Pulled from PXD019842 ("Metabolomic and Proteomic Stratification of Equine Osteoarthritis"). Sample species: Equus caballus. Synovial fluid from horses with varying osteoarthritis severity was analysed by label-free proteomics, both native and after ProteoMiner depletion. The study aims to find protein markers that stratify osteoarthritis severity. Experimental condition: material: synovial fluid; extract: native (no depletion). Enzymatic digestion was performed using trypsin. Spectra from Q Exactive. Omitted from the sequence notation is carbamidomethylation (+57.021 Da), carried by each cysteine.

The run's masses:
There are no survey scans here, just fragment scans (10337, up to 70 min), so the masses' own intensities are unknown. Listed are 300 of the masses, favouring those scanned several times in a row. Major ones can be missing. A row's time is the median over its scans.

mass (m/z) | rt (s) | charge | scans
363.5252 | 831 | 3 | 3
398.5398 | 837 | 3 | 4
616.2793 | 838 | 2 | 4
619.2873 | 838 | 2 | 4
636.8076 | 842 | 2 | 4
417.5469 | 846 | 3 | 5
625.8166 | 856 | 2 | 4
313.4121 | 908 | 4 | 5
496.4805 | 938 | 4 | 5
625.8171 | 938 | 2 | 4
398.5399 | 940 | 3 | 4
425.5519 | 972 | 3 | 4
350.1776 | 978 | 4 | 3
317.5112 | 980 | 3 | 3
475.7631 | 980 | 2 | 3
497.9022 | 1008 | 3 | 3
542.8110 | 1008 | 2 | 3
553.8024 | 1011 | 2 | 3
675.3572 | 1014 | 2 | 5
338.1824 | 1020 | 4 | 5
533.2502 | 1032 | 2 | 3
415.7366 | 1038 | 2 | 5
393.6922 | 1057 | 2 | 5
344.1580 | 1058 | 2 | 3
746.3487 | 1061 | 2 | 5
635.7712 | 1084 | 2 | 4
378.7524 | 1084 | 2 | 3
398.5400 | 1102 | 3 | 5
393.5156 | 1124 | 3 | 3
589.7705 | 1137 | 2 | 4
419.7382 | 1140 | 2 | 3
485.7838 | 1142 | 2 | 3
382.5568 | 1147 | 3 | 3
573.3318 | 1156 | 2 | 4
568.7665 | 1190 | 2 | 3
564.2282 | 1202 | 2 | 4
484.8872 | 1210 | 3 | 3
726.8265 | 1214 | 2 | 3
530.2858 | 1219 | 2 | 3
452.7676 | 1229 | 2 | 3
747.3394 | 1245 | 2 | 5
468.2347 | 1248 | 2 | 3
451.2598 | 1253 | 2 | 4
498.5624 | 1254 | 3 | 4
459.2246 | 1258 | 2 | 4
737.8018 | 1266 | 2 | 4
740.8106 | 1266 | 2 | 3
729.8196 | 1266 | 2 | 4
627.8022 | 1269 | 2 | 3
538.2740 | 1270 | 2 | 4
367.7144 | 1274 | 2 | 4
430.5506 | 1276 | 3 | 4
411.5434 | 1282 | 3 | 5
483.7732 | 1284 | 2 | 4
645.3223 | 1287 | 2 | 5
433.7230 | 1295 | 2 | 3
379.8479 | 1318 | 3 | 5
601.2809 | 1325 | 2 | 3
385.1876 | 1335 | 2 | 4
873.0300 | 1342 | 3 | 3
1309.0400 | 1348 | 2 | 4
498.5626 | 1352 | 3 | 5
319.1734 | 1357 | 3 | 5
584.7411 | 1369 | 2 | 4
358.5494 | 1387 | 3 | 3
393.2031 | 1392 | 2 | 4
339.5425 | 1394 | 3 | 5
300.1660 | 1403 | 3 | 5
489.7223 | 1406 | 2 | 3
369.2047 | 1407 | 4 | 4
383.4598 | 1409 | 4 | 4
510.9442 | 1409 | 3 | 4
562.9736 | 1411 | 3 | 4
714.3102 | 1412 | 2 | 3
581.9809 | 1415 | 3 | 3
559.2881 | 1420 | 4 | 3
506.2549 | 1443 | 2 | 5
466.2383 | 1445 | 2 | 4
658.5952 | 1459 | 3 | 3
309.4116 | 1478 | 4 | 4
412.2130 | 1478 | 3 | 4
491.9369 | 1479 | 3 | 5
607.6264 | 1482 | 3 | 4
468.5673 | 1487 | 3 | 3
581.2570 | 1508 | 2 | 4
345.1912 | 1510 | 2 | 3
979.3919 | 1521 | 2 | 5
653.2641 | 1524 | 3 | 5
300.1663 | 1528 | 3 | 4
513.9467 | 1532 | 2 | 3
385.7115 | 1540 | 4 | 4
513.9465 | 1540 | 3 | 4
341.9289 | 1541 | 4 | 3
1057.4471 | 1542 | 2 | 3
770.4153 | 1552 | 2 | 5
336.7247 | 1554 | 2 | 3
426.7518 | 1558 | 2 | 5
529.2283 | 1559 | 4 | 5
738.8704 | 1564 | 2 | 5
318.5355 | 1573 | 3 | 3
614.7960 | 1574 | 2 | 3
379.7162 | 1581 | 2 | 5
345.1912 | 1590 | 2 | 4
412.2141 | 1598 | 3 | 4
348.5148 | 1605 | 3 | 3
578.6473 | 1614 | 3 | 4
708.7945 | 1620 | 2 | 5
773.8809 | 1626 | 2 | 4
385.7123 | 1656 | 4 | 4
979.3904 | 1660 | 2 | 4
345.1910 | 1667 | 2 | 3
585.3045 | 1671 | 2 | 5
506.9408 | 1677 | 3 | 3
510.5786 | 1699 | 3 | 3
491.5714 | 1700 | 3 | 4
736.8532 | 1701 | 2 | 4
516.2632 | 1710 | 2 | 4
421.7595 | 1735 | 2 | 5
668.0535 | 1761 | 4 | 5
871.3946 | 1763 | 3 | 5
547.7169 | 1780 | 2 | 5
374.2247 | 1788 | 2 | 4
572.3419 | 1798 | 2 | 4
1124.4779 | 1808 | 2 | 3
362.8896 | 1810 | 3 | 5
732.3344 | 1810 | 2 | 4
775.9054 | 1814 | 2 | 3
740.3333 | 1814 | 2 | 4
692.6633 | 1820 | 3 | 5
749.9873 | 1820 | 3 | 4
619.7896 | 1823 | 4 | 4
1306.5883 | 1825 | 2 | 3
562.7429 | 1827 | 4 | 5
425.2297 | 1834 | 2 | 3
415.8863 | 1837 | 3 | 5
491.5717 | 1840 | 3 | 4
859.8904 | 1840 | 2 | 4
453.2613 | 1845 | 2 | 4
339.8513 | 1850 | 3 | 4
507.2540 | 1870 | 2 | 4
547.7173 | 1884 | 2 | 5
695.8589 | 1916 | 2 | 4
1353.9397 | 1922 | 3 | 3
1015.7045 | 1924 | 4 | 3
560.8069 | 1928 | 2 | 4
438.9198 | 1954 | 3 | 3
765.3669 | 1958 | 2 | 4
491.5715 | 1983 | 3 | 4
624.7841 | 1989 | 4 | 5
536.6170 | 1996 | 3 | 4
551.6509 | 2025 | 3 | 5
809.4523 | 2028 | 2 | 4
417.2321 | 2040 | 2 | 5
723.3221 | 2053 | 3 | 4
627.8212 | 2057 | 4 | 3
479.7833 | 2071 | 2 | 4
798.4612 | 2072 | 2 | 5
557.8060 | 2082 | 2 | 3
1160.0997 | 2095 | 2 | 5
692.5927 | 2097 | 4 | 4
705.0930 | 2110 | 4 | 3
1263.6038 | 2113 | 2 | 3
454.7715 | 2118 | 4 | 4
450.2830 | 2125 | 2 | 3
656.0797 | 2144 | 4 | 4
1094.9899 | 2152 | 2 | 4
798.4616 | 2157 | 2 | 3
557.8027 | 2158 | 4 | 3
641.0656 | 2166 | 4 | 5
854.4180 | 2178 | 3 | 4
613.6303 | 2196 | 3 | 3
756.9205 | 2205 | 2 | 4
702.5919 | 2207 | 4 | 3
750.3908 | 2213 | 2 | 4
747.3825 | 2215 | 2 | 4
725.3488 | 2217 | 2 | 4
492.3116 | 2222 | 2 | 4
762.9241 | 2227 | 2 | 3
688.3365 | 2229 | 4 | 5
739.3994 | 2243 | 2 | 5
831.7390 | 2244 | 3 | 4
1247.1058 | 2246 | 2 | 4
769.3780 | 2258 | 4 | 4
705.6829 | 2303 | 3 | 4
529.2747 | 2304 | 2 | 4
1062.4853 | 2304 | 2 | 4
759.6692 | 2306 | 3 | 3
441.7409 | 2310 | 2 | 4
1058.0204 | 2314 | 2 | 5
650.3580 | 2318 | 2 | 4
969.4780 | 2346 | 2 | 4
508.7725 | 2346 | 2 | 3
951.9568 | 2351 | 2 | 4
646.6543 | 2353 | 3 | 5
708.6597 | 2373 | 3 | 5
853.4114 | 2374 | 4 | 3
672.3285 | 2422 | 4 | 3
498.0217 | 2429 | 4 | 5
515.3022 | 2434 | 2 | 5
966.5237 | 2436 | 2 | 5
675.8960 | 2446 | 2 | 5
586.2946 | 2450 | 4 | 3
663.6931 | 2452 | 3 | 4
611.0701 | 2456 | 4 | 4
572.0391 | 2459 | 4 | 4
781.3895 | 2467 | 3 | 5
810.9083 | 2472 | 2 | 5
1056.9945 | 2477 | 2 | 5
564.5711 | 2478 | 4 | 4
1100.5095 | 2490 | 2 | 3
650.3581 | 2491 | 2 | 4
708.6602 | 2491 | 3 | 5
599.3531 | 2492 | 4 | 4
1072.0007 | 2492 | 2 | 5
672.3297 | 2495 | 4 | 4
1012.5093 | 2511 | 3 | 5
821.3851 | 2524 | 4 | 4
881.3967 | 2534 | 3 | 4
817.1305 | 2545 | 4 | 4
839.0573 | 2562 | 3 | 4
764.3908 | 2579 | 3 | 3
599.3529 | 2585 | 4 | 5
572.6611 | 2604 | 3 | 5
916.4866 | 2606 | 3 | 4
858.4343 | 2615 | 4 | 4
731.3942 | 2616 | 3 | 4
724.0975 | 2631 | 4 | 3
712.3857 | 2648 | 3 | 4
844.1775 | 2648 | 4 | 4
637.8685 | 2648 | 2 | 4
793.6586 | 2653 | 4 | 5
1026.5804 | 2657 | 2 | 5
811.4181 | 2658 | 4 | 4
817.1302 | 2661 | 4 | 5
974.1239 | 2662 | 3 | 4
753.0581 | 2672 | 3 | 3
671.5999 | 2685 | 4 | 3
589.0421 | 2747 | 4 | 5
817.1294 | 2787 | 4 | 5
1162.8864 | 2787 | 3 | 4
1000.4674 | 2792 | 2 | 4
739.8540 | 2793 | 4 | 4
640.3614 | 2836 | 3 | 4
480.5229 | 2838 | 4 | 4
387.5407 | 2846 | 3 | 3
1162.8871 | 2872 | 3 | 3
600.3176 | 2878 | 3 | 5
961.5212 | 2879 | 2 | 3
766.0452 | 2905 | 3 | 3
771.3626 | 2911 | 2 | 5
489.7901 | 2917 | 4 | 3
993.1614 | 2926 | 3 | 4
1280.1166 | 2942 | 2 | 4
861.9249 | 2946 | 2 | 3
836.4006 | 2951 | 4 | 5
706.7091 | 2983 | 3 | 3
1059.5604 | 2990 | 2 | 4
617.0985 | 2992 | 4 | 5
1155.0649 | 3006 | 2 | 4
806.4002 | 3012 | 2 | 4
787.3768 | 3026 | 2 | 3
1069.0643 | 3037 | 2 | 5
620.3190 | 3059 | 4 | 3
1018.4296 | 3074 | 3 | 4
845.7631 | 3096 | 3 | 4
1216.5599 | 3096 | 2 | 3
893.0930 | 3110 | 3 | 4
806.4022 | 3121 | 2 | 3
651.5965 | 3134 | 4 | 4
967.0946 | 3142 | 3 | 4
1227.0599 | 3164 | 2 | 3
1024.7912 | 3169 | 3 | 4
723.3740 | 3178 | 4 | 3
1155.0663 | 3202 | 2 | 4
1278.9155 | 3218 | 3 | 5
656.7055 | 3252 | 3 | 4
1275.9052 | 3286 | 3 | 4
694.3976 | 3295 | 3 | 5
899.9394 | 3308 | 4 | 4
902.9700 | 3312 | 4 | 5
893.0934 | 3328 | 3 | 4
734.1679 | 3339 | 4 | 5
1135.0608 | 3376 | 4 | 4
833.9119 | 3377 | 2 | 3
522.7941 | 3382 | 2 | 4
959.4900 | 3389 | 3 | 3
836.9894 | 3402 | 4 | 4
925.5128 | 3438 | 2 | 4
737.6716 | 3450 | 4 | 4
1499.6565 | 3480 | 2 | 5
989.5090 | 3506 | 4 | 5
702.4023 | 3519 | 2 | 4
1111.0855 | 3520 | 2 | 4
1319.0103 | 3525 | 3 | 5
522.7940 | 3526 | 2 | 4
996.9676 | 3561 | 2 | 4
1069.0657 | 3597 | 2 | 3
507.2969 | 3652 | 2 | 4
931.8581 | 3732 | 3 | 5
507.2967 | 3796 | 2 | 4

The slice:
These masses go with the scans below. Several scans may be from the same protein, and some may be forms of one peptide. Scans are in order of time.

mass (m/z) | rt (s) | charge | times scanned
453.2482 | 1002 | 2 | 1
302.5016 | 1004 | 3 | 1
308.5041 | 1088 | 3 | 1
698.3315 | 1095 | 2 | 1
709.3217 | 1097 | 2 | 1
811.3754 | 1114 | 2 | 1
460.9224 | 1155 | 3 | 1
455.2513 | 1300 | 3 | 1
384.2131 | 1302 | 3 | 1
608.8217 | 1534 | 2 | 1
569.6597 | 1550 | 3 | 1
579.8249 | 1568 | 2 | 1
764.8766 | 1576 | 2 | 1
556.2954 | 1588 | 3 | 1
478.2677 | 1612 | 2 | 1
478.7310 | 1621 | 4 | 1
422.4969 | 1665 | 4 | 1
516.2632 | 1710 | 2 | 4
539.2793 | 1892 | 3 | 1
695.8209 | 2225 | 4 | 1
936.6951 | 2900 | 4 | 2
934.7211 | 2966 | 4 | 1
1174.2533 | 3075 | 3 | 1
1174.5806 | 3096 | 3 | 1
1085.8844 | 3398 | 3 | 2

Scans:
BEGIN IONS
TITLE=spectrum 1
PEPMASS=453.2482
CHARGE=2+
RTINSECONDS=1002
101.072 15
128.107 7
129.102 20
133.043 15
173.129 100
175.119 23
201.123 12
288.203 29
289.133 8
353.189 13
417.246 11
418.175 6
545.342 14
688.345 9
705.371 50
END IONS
Fragment assignments:
  173.129 a2
  705.371 y5
  288.203 y2
  175.119 y1
  133.043 C(cam) immonium
  545.342 y4
  353.189 y5^2
  201.123 b2
  417.246 y3
  688.345 y5-NH3
  289.133 int(CK)
  418.175 int(CKE)
Match: TVCKEIR
Chance of being right: 99%

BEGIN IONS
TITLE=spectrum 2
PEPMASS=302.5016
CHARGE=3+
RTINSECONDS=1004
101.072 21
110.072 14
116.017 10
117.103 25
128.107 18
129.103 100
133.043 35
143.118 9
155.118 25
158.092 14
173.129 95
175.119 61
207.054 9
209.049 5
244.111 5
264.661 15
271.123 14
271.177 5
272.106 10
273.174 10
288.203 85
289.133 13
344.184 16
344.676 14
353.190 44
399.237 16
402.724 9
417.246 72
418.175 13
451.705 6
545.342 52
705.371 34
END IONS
Same neutral mass as scan 1, in a different charge state and at about the same time. The peaks in common include scan 1's y1, y2, y3, y4, y5 and y5^2.
Fragment assignments:
  173.129 a2
  288.203 y2
  417.246 y3
  175.119 y1
  545.342 y4
  353.190 y5^2
  133.043 C(cam) immonium
  705.371 y5
  344.184 y5-H2O^2
  399.237 y3-H2O
  264.661 y4-NH3^2
  158.092 y1-NH3
  344.676 y5-NH3^2
  289.133 int(CK)
  418.175 int(CKE)
  273.174 y4^2
  402.724 y6^2
  271.177 y2-NH3
Match: TVCKEIR
Chance of being right: 99%

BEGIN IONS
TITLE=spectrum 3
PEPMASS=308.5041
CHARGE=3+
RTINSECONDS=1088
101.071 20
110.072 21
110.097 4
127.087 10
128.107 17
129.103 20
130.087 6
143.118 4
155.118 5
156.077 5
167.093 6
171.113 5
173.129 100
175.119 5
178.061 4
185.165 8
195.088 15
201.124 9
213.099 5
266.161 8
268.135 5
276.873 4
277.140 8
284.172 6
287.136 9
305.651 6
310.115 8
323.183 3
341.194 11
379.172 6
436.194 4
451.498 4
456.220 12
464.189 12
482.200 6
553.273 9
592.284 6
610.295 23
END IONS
Fragment assignments:
  173.129 a2
  610.295 y6
  110.072 H immonium
  129.103 y1-H2O
  195.088 int(GH)
  456.220 y4
  341.194 y3
  201.124 b2
  553.273 y5
  277.140 y5^2
  310.115 int(DGH)
  266.161 y2-H2O
  592.284 y6-H2O
  130.087 y1-NH3
  305.651 y6^2
  167.093 int(GH-CO)
  284.172 y2
  171.113 int(IG)
  268.135 y5-H2O^2
  143.118 int(IG-CO)
  323.183 y3-H2O
Match: TVIGPDGHK
Chance of being right: 99%

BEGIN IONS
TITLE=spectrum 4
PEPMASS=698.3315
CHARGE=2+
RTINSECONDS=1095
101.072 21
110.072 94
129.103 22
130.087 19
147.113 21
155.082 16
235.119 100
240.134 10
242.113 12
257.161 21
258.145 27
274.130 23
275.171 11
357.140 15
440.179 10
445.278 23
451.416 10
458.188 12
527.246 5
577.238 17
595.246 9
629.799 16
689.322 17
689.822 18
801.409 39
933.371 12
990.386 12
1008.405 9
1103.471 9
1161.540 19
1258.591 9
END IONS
Fragment assignments:
  235.119 b2
  110.072 H immonium
  801.409 y8
  258.145 y2-NH3
  274.130 b3-H2O
  445.278 y4
  129.103 y1-H2O
  147.113 y1
  101.072 Q immonium
  257.161 y2-H2O
  130.087 y1-NH3
  1161.540 y12
  689.822 precursor-NH3^2
  689.322 precursor-H2O^2
  577.238 b6-H2O
  629.799 y13^2
  155.082 int(PG)
  357.140 int(PGSD)
  933.371 b10-H2O
  458.188 int(PGSSE)
  990.386 b11-H2O
  242.113 int(PGS)
  275.171 y2
  1258.591 y13
  1103.471 b12-H2O
  1008.405 b11
  595.246 b6
  527.246 int(PGSDGL)
Match: HPGSSEPGSDGLQK
Chance of being right: 99%

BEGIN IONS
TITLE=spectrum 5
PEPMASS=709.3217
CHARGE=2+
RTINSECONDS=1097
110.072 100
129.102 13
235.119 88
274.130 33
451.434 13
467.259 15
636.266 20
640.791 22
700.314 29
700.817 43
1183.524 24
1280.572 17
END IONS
Fragment assignments:
  110.072 H immonium
  235.119 b2
  700.817 precursor-H2O^2+i
  274.130 b3-H2O
  700.314 precursor-H2O^2
  1183.524 y12
  640.791 y13^2
  636.266 b13^2
  1280.572 y13
  129.102 y1-H2O
Match: HPGSSEPGSDGLQK + a sodium ion in place of a proton (+21.982 Da) (site open)
Chance of being right: 40%

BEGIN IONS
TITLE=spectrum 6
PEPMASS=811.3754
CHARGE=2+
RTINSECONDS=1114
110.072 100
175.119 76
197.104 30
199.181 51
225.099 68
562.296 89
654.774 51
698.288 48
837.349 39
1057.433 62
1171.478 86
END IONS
Fragment assignments:
  110.072 H immonium
  562.296 y5
  1171.478 y10
  175.119 y1
  225.099 int(SH)
  1057.433 y9
  654.774 y11^2
  199.181 a2
  698.288 y12^2
  837.349 y7
  197.104 int(SH-CO)
Match: LISHNGYCDGKSDR
Chance of being right: 99%

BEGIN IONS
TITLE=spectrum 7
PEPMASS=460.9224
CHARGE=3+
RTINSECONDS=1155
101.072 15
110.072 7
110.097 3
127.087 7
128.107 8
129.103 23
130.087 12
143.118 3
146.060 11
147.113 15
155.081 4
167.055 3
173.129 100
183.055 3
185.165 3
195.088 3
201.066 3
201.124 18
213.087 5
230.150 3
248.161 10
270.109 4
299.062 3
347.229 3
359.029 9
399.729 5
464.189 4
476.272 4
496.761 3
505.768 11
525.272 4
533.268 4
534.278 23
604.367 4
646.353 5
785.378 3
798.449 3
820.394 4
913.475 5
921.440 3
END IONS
Relative to scan 3, the neutral mass is about 457.25 Da heavier. Shared peaks include scan 3's b2. Shifted by that mass, divided by the ion's charge: that scan's y3 to 798.449 (y7 here), y4 to 913.475 (y8 here), y5^2 to 505.768 (y9^2 here), y6^2 to 534.278 (y10^2 here).
Fragment assignments:
  173.129 a2
  129.103 y1-H2O
  534.278 y10^2
  201.124 b2
  147.113 y1
  130.087 y1-NH3
  505.768 y9^2
  248.161 y2
  127.087 int(GP-CO)
  110.072 H immonium
  213.087 int(PD)
  399.729 y7^2
  913.475 y8
  476.272 y4
  604.367 y5
  270.109 int(GPD)
  155.081 int(GP)
  525.272 y10-H2O^2
  798.449 y7
  195.088 int(GH)
  230.150 y2-H2O
  496.761 y9-H2O^2
  347.229 y3
Match: TVIGPDGHKEVTK
Chance of being right: 99%

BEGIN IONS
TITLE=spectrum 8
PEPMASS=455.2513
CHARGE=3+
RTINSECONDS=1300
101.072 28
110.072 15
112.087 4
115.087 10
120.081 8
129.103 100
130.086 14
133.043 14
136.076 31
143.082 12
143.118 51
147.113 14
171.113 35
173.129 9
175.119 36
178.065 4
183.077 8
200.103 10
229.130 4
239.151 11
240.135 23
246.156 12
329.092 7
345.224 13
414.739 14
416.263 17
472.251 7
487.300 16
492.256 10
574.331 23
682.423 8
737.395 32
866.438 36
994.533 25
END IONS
Fragment assignments:
  143.118 a2
  866.438 y8
  175.119 y1
  171.113 b2
  737.395 y7
  136.076 Y immonium
  101.072 Q immonium
  994.533 y9
  574.331 y6
  416.263 y4
  487.300 y5
  345.224 y3
  143.082 int(AA)
  246.156 y2
  115.087 int(AA-CO)
  200.103 int(AQ)
  112.087 R-NH3 immonium
  229.130 y2-NH3
Match: VAAQKEYSAAVAR
Chance of being right: 99%

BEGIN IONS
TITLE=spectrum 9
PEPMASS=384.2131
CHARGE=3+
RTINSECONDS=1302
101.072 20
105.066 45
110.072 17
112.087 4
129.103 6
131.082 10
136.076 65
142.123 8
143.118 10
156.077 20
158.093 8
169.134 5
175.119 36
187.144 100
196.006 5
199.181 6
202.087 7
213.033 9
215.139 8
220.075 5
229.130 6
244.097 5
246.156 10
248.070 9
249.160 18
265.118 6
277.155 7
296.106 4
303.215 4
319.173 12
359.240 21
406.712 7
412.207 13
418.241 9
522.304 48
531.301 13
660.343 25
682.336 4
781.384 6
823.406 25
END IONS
Fragment assignments: nothing assigned
Match: unassigned

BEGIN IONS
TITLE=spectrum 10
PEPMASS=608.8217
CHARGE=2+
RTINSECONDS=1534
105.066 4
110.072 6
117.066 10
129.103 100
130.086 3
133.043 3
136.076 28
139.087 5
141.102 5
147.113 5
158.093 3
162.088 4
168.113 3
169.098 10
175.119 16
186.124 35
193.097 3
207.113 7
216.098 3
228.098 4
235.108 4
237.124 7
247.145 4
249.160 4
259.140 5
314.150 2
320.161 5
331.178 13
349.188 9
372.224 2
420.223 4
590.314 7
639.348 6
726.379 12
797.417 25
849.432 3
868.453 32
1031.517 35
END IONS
Fragment assignments:
  186.124 b2
  1031.517 y9
  868.453 y8
  136.076 Y immonium
  797.417 y7
  175.119 y1
  331.178 b3-H2O
  726.379 y6
  169.098 b2-NH3
  349.188 b3
  207.113 int(YA-CO)
  639.348 y5
  259.140 y2-NH3
  235.108 int(YA)
  420.223 b4
  158.093 y1-NH3
  168.113 b2-H2O
  372.224 y3-NH3
Match: GKYAASSYLTR
Chance of being right: 99%

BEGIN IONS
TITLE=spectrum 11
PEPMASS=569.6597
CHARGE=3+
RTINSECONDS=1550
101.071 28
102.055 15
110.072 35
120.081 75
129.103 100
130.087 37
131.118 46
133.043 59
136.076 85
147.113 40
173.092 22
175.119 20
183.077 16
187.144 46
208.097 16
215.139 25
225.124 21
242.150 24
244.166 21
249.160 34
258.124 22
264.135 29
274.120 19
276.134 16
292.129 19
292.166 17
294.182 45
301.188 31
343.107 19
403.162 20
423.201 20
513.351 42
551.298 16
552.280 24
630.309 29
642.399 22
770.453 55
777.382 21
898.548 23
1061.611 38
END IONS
Fragment assignments:
  129.103 y1-H2O
  136.076 Y immonium
  770.453 y6
  513.351 y4
  147.113 y1
  1061.611 y8
  130.087 y1-NH3
  101.071 Q immonium
  242.150 b2
  898.548 y7
  642.399 y5
  225.124 b2-NH3
  102.055 E immonium
Match: IQQYIYKQEPIRK
Chance of being right: 99%

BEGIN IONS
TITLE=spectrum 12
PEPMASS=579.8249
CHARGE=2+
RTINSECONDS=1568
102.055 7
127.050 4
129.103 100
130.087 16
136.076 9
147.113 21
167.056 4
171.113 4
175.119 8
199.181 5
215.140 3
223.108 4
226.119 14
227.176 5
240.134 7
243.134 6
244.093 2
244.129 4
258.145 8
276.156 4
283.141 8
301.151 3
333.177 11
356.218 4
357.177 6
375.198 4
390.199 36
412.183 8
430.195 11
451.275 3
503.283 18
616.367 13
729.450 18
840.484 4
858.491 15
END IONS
Fragment assignments:
  129.103 y1-H2O
  390.199 y4
  147.113 y1
  729.450 y7
  503.283 y5
  130.087 y1-NH3
  858.491 y8
  616.367 y6
  333.177 y3
  430.195 b4
  258.145 y2-H2O
  283.141 b3-H2O
  412.183 b4-H2O
  102.055 E immonium
  243.134 int(EL)
  357.177 int(IGGE)
  227.176 int(LL)
  199.181 int(LL-CO)
  244.129 int(DK)
  171.113 int(IG)
  356.218 int(ELL)
  840.484 y8-H2O
  276.156 y2
  301.151 b3
  215.140 int(EL-CO)
  244.093 int(GGE)
Match: GDKELLIGGEK
Chance of being right: 99%

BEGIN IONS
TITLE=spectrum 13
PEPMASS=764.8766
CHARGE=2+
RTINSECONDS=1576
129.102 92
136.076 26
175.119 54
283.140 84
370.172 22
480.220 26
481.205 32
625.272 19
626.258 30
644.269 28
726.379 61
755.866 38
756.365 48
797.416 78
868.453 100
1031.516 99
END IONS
Compared with scan 10, this peptide measures about 312.11 Da heavier. The peaks in common include that scan's y1, y6, y7, y8 and y9.
Fragment assignments:
  868.453 y8
  1031.516 y9
  797.416 y7
  726.379 y6
  175.119 y1
  756.365 precursor-NH3^2
  755.866 precursor-H2O^2
  481.205 b5-NH3
  644.269 b6-NH3
  136.076 Y immonium
  480.220 b5-H2O
Match: (-17.03)-QSNGKYAASSYLTR
Chance of being right: 90%

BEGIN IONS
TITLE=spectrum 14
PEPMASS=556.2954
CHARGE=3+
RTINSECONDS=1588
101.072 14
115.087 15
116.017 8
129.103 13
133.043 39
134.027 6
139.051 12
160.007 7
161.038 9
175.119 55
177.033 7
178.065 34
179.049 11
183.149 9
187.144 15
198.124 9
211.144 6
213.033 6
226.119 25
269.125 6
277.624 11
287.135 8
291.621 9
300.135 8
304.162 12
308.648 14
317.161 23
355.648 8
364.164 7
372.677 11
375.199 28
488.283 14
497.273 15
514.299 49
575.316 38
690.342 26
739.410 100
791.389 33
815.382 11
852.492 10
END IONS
Fragment assignments:
  739.410 y6
  175.119 y1
  514.299 y4
  133.043 a1
  226.119 int(PQ)
  497.273 y4-NH3
  308.648 b5^2
  101.072 Q immonium
  304.162 y2
  372.677 b6^2
  815.382 b7
  852.492 y7
  183.149 int(LP-CO)
  198.124 int(PQ-CO)
  300.135 b5-NH3^2
  287.135 y2-NH3
  364.164 b6-NH3^2
  211.144 int(LP)
Match: CKVNNQALPQPIER
Chance of being right: 99%
Likely interfering peptide: CCTDSLAER (2+), giving y3 375.199, y4 488.283, y5 575.316, y6 690.342, y7 791.389

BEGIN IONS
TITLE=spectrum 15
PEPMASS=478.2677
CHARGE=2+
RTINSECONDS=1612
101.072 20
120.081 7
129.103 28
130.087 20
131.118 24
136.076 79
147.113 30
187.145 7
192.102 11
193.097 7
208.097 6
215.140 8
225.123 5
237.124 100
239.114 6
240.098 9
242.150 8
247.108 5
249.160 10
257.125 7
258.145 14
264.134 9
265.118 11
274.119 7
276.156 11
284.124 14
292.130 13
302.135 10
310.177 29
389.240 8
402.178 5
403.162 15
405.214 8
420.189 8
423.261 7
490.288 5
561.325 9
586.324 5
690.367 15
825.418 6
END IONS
Against scan 11, the neutral mass is about 751.44 Da lighter. Shared peaks include that scan's b2 and y1. Shifted by that mass: scan 11's y8 to 310.177 (y2 here).
Fragment assignments:
  136.076 Y immonium
  147.113 y1
  310.177 y2
  129.103 y1-H2O
  101.072 Q immonium
  130.087 y1-NH3
  242.150 b2
  420.189 int(QQY)
  405.214 int(QYI)
  423.261 y3
  825.418 y6-NH3
  586.324 y4
  225.123 b2-NH3
Match: IQQYIYK
Chance of being right: 99%
Likely interfering peptide: TYEATLEK (2+), giving b2 265.118, y2 276.156, y3 389.240, y4 490.288, y5 561.325, y6 690.367

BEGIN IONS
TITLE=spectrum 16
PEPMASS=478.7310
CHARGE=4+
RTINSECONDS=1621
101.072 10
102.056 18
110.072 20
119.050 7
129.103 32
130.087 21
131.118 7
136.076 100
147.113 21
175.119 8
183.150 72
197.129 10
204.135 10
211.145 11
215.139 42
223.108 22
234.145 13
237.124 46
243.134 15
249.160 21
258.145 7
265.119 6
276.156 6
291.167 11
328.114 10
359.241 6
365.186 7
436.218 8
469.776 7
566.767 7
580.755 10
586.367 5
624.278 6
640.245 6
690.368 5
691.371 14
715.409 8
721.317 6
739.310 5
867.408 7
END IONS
Fragment assignments:
  215.139 a2
  129.103 y1-H2O
  130.087 y1-NH3
  147.113 y1
  110.072 H immonium
  102.056 E immonium
  243.134 b2
  234.145 y2
  328.114 int(PDN(+0.98))
  101.072 Q immonium
  867.408 y7
  566.767 y9^2
  365.186 y3
  624.278 y10^2
  721.317 y12-H2O^2
  640.245 y5
  739.310 y6
Match: IEPIPDN(+0.98)HQKVCDMSK
Chance of being right: 95%

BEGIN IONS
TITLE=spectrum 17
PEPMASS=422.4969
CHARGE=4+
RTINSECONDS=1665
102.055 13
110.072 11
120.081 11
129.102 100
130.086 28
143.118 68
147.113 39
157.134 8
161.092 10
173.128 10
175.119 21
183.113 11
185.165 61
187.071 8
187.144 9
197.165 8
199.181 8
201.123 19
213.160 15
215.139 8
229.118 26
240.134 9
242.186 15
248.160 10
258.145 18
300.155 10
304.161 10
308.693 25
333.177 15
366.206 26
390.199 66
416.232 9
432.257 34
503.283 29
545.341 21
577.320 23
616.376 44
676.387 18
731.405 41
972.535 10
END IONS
Against scan 12, the neutral mass is about 528.32 Da heavier. Recurring here: that scan's y1, y3, y4 and y5.
Fragment assignments:
  129.102 y1-H2O
  390.199 y4
  185.165 a2
  147.113 y1
  503.283 y5
  130.086 y1-NH3
  258.145 y2-H2O
  333.177 y3
  213.160 b2
  102.055 E immonium
Match: LVTSKGDKELLIGGEK
Chance of being right: 90%

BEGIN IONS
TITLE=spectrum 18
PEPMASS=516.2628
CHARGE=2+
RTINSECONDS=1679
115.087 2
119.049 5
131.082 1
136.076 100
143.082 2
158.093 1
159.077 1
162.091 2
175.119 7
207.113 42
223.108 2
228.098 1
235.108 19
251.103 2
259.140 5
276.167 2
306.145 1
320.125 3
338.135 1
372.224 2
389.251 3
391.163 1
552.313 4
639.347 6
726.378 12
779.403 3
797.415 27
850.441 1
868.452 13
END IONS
Compared with scan 10, the neutral mass is about 185.12 Da lighter. Recurring here: scan 10's y1, y5, y6, y7 and y8. Shifted by that mass: that scan's b4 to 235.108 (b2 here).
Fragment assignments:
  136.076 Y immonium
  207.113 a2
  797.415 y7
  235.108 b2
  868.452 y8
  726.378 y6
  175.119 y1
  639.347 y5
  259.140 y2-NH3
  552.313 y4
  389.251 y3
  320.125 int(SSY-H2O)
  779.403 y7-H2O
  276.167 y2
  372.224 y3-NH3
  251.103 int(SY)
  143.082 int(AA)
  223.108 int(SY-CO)
  115.087 int(AA-CO)
  159.077 int(AS)
  338.135 int(SSY)
  850.441 y8-H2O
  131.082 int(AS-CO)
  158.093 y1-NH3
  306.145 b3
Match: YAASSYLTR
Chance of being right: 99%

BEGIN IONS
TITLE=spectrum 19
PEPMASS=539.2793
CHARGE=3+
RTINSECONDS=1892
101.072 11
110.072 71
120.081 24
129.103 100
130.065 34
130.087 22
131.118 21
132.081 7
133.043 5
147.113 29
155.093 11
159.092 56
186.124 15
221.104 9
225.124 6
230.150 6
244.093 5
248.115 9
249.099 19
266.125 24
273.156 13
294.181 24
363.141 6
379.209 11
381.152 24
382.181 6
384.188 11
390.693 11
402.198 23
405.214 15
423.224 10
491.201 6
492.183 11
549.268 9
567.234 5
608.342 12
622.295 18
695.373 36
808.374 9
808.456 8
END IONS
Fragment assignments:
  129.103 y1-H2O
  110.072 H immonium
  159.092 W immonium
  695.373 y6
  147.113 y1
  381.152 int(HQD)
  120.081 F immonium
  294.181 y2
  266.125 int(QH)
  402.198 int(SGKE)
  130.087 y1-NH3
  622.295 b5
  405.214 y3-H2O
  186.124 int(GK)
  273.156 int(SGK)
  608.342 y5
  379.209 b3
  101.072 Q immonium
  423.224 y3
  808.374 b6
  808.456 y7
  225.124 b2-NH3
  244.093 int(QD)
  567.234 int(HQDW)
Match: IQHQDWLSGKEFK
Chance of being right: 99%

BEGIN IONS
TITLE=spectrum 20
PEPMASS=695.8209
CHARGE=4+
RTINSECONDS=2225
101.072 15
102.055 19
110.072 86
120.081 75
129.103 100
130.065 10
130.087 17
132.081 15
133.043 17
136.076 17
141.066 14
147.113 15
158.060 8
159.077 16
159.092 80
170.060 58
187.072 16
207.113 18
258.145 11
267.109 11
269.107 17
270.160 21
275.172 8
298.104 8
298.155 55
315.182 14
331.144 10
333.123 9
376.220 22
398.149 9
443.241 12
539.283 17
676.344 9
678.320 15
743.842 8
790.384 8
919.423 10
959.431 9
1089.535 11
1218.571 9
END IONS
Fragment assignments:
  129.103 y1-H2O
  110.072 H immonium
  159.092 W immonium
  120.081 F immonium
  298.155 b2-NH3
  376.220 y3
  102.055 E immonium
  269.107 int(MH)
  136.076 Y immonium
  133.043 C(cam) immonium
  539.283 y4
  130.087 y1-NH3
  159.077 int(GE-CO)
  187.072 int(GE)
  101.072 Q immonium
  678.320 y11^2
  147.113 y1
  315.182 b2
  443.241 b3
  267.109 int(HE)
  258.145 y2-NH3
  1089.535 y9
  331.144 int(CAV)
  919.423 y7
  1218.571 y10
  333.123 int(TCA)
  676.344 y5
  959.431 y16^2
  398.149 int(MHE)
  743.842 y12^2
  275.172 y2
  790.384 y6
Match: WKQGESFTCAVMHEAVENHYTQK
Chance of being right: 99%

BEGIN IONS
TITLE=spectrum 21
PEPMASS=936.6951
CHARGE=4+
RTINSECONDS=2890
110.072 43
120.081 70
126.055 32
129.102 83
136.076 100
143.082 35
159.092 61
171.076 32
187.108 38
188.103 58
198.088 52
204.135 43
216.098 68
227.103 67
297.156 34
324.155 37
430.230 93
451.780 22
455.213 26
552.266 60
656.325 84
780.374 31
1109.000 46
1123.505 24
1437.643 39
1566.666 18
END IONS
Fragment assignments:
  136.076 Y immonium
  430.230 y4
  656.325 y6
  129.102 y1-H2O
  120.081 F immonium
  216.098 b2
  227.103 int(PE)
  159.092 W immonium
  552.266 int(PPEID)
  188.103 a2
  198.088 b2-H2O
  1109.000 y19^2
  110.072 H immonium
  204.135 y2
  1437.643 y12
  187.108 y2-NH3
  324.155 int(PPE)
  297.156 b3-H2O
  455.213 int(PEID)
  1123.505 y10
Match: NTVSVTCLVKDFYPPEIDVEWQSNEHPEPEGK
Chance of being right: 90%

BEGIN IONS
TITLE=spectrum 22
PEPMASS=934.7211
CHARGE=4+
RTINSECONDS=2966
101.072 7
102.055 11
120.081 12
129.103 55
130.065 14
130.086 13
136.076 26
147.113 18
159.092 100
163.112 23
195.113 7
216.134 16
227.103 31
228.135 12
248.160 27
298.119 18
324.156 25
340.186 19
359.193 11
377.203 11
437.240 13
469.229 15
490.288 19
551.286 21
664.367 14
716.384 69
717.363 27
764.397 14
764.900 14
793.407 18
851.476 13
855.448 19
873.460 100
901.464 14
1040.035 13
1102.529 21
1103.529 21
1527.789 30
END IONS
Fragment assignments:
  159.092 W immonium
  716.384 y6
  129.103 y1-H2O
  227.103 int(PE)
  1527.789 b13
  248.160 y2
  136.076 Y immonium
  324.156 int(PPE)
  1103.529 y10+i
  551.286 int(PPEIN)
  1102.529 y10
  490.288 y4
  340.186 int(PEI)
  147.113 y1
  216.134 b2
  469.229 int(PELE)
  764.900 b13^2+i
  901.464 y8
  664.367 int(PPEINI)
  764.397 b13^2
  437.240 int(PPEI)
  130.086 y1-NH3
  228.135 int(IN)
  120.081 F immonium
  359.193 y3-H2O
  377.203 y3
  102.055 E immonium
  101.072 Q immonium
  195.113 int(PP)
Match: SKVSVTCLVKDFYPPEINIEWQSNGQPELETK
Chance of being right: 90%

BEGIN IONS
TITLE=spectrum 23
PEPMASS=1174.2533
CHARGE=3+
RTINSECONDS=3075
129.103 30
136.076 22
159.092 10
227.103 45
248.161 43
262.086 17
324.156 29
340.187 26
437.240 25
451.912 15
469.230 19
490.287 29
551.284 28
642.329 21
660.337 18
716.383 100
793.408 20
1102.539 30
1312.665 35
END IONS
Compared with scan 22, the neutral mass is about 215.12 Da lighter. The peaks in common include scan 22's y2, y4, y6 and y10. Moved by the same mass: scan 22's b13 to 1312.665 (b11 here).
Fragment assignments:
  716.383 y6
  227.103 int(PE)
  248.161 y2
  1312.665 b11
  1102.539 y10
  129.103 y1-H2O
  324.156 int(PPE)
  490.287 y4
  551.284 int(PPEIN)
  340.187 int(PEI)
  437.240 int(PPEI)
  136.076 Y immonium
  642.329 b6-H2O
  469.230 int(PELE)
  660.337 b6
  262.086 int(TC)
  159.092 W immonium
Match: VSVTCLVKDFYPPEINIEWQSNGQPELETK
Chance of being right: 60%

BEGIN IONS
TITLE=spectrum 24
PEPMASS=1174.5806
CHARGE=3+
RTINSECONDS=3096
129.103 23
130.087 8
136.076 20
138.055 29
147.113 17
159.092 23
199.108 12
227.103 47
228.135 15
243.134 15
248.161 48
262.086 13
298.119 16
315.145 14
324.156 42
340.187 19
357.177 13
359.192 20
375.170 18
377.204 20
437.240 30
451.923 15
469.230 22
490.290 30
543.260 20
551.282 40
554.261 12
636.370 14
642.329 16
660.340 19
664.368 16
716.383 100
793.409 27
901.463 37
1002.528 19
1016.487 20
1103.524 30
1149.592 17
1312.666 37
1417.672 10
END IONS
Against scan 22, this peptide measures about 214.14 Da lighter. Shared peaks include that scan's y1, y2, y3, y4, y6 and y8.
Fragment assignments:
  716.383 y6
  248.161 y2
  227.103 int(PE)
  324.156 int(PPE)
  551.282 int(PPEIN)
  901.463 y8
  1312.666 b11
  1103.524 y10
  437.240 int(PPEI)
  490.290 y4
  129.103 y1-H2O
  159.092 W immonium
  469.230 int(PELE)
  377.204 y3
  1016.487 y9
  359.192 y3-H2O
  136.076 Y immonium
  543.260 y10-H2O^2
  340.187 int(PEI)
  1002.528 b9
  660.340 b6
  375.170 int(TCL)
  1149.592 b10
  147.113 y1
  642.329 b6-H2O
  664.368 int(PPEINI)
  228.135 int(IN)
  243.134 int(EI)
  315.145 int(WQ)
  262.086 int(TC)
  357.177 int(EIN)
  554.261 int(KDFY)
  199.108 int(PE-CO)
  1417.672 y12
  130.087 y1-NH3
Match: VSVTCLVKDFYPPEINIEWQSN(+0.98)GQPELETK
Chance of being right: 90%

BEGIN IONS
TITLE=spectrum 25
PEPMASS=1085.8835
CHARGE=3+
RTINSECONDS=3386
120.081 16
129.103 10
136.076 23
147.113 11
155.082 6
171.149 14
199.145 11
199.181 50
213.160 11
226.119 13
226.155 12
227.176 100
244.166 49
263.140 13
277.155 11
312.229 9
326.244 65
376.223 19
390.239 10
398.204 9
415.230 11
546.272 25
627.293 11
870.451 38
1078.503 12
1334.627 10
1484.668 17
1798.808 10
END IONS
Fragment assignments:
  227.176 b2
  326.244 b3
  199.181 a2
  244.166 y2
  870.451 y9
  546.272 y5
  136.076 Y immonium
  120.081 F immonium
  171.149 int(VV-CO)
  226.119 int(PGA)
  263.140 int(VY)
  226.155 y2-H2O
  147.113 y1
  199.145 int(VV)
  213.160 int(LV)
  415.230 y4
  129.103 y1-H2O
  1334.627 y24^2
  312.229 int(LVV)
  398.204 y4-NH3
  155.082 int(PG)
Match: LLVVYPWTQRFFDSFGDLSNPGAVMGNPK
Chance of being right: 90%

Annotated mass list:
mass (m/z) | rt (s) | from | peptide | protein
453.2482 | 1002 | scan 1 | TVCKEIR | CLU
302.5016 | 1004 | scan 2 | TVCKEIR | CLU
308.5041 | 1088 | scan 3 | TVIGPDGHK | FGA
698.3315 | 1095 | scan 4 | HPGSSEPGSDGLQK | FGA
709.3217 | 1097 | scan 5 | HPGSSEPGSDGLQK plus a sodium ion in place of a proton (+21.982 Da), site not determined (only a guess) | FGA, if the peptide is right
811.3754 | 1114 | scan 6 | LISHNGYCDGKSDR | RBP4
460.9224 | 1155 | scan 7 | TVIGPDGHKEVTK | FGA
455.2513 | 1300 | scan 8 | VAAQKEYSAAVAR | ITIH4
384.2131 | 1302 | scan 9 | unassigned | -
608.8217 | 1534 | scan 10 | GKYAASSYLTR | IGL
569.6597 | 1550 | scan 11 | IQQYIYKQEPIRK | SMB domain-containing protein (F6VTD3)
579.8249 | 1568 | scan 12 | GDKELLIGGEK | FGA
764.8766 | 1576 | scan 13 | (-17.03)-QSNGKYAASSYLTR | IGL
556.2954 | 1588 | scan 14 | CKVNNQALPQPIER | IGHM
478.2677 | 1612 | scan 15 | IQQYIYK | SMB domain-containing protein (F6VTD3)
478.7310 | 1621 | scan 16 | IEPIPDN(+0.98)HQKVCDMSK | IGHM (or a close relative)
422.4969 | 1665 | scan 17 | LVTSKGDKELLIGGEK | FGA
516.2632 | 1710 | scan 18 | YAASSYLTR | IGL
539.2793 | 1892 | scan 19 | IQHQDWLSGKEFK | IGHM
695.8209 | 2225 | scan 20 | WKQGESFTCAVMHEAVENHYTQK | IGHM
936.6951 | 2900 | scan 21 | NTVSVTCLVKDFYPPEIDVEWQSNEHPEPEGK | IGHM
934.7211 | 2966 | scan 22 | SKVSVTCLVKDFYPPEINIEWQSNGQPELETK | IGHM
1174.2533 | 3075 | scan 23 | VSVTCLVKDFYPPEINIEWQSNGQPELETK (uncertain) | IGHM, if the peptide is right
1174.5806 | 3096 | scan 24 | VSVTCLVKDFYPPEINIEWQSN(+0.98)GQPELETK | IGHM
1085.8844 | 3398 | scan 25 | LLVVYPWTQRFFDSFGDLSNPGAVMGNPK | HBB (or a close relative)

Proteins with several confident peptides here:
- Scans 3, 4, 7, 12 and 17: 5 peptides of Fibrinogen alpha chain (FGA, A0A3Q2HTG2). These scans cover residues 451-464, 539-554 and 574-586 of its 733 residues. Scan 5 may belong here too.
- Scans 10, 13 and 18: 3 peptides of Immmunoglobulin lambda light chain variable region (IGL, A0A0A1E6K4). These scans cover residues 191-204 of its 225 residues.
- Scans 11 and 15: 2 peptides of SMB domain-containing protein (F6VTD3). These scans cover residues 234-246 of its 374 residues.
- Scans 14, 16, 22 and 24: 4 peptides of Immunoglobulin heavy constant mu (IGHM, A0A3Q2I9S7). These scans cover residues 126-141, 237-250 and 277-308 of its 453 residues. 1 of the peptides could also come from a close relative. Scan 23 may belong here too.
- Scans 19, 20 and 21: 3 peptides of Immunoglobulin heavy constant mu (IGHM, H9GZQ9). These scans cover residues 315-327, 368-399 and 426-448 of its 525 residues.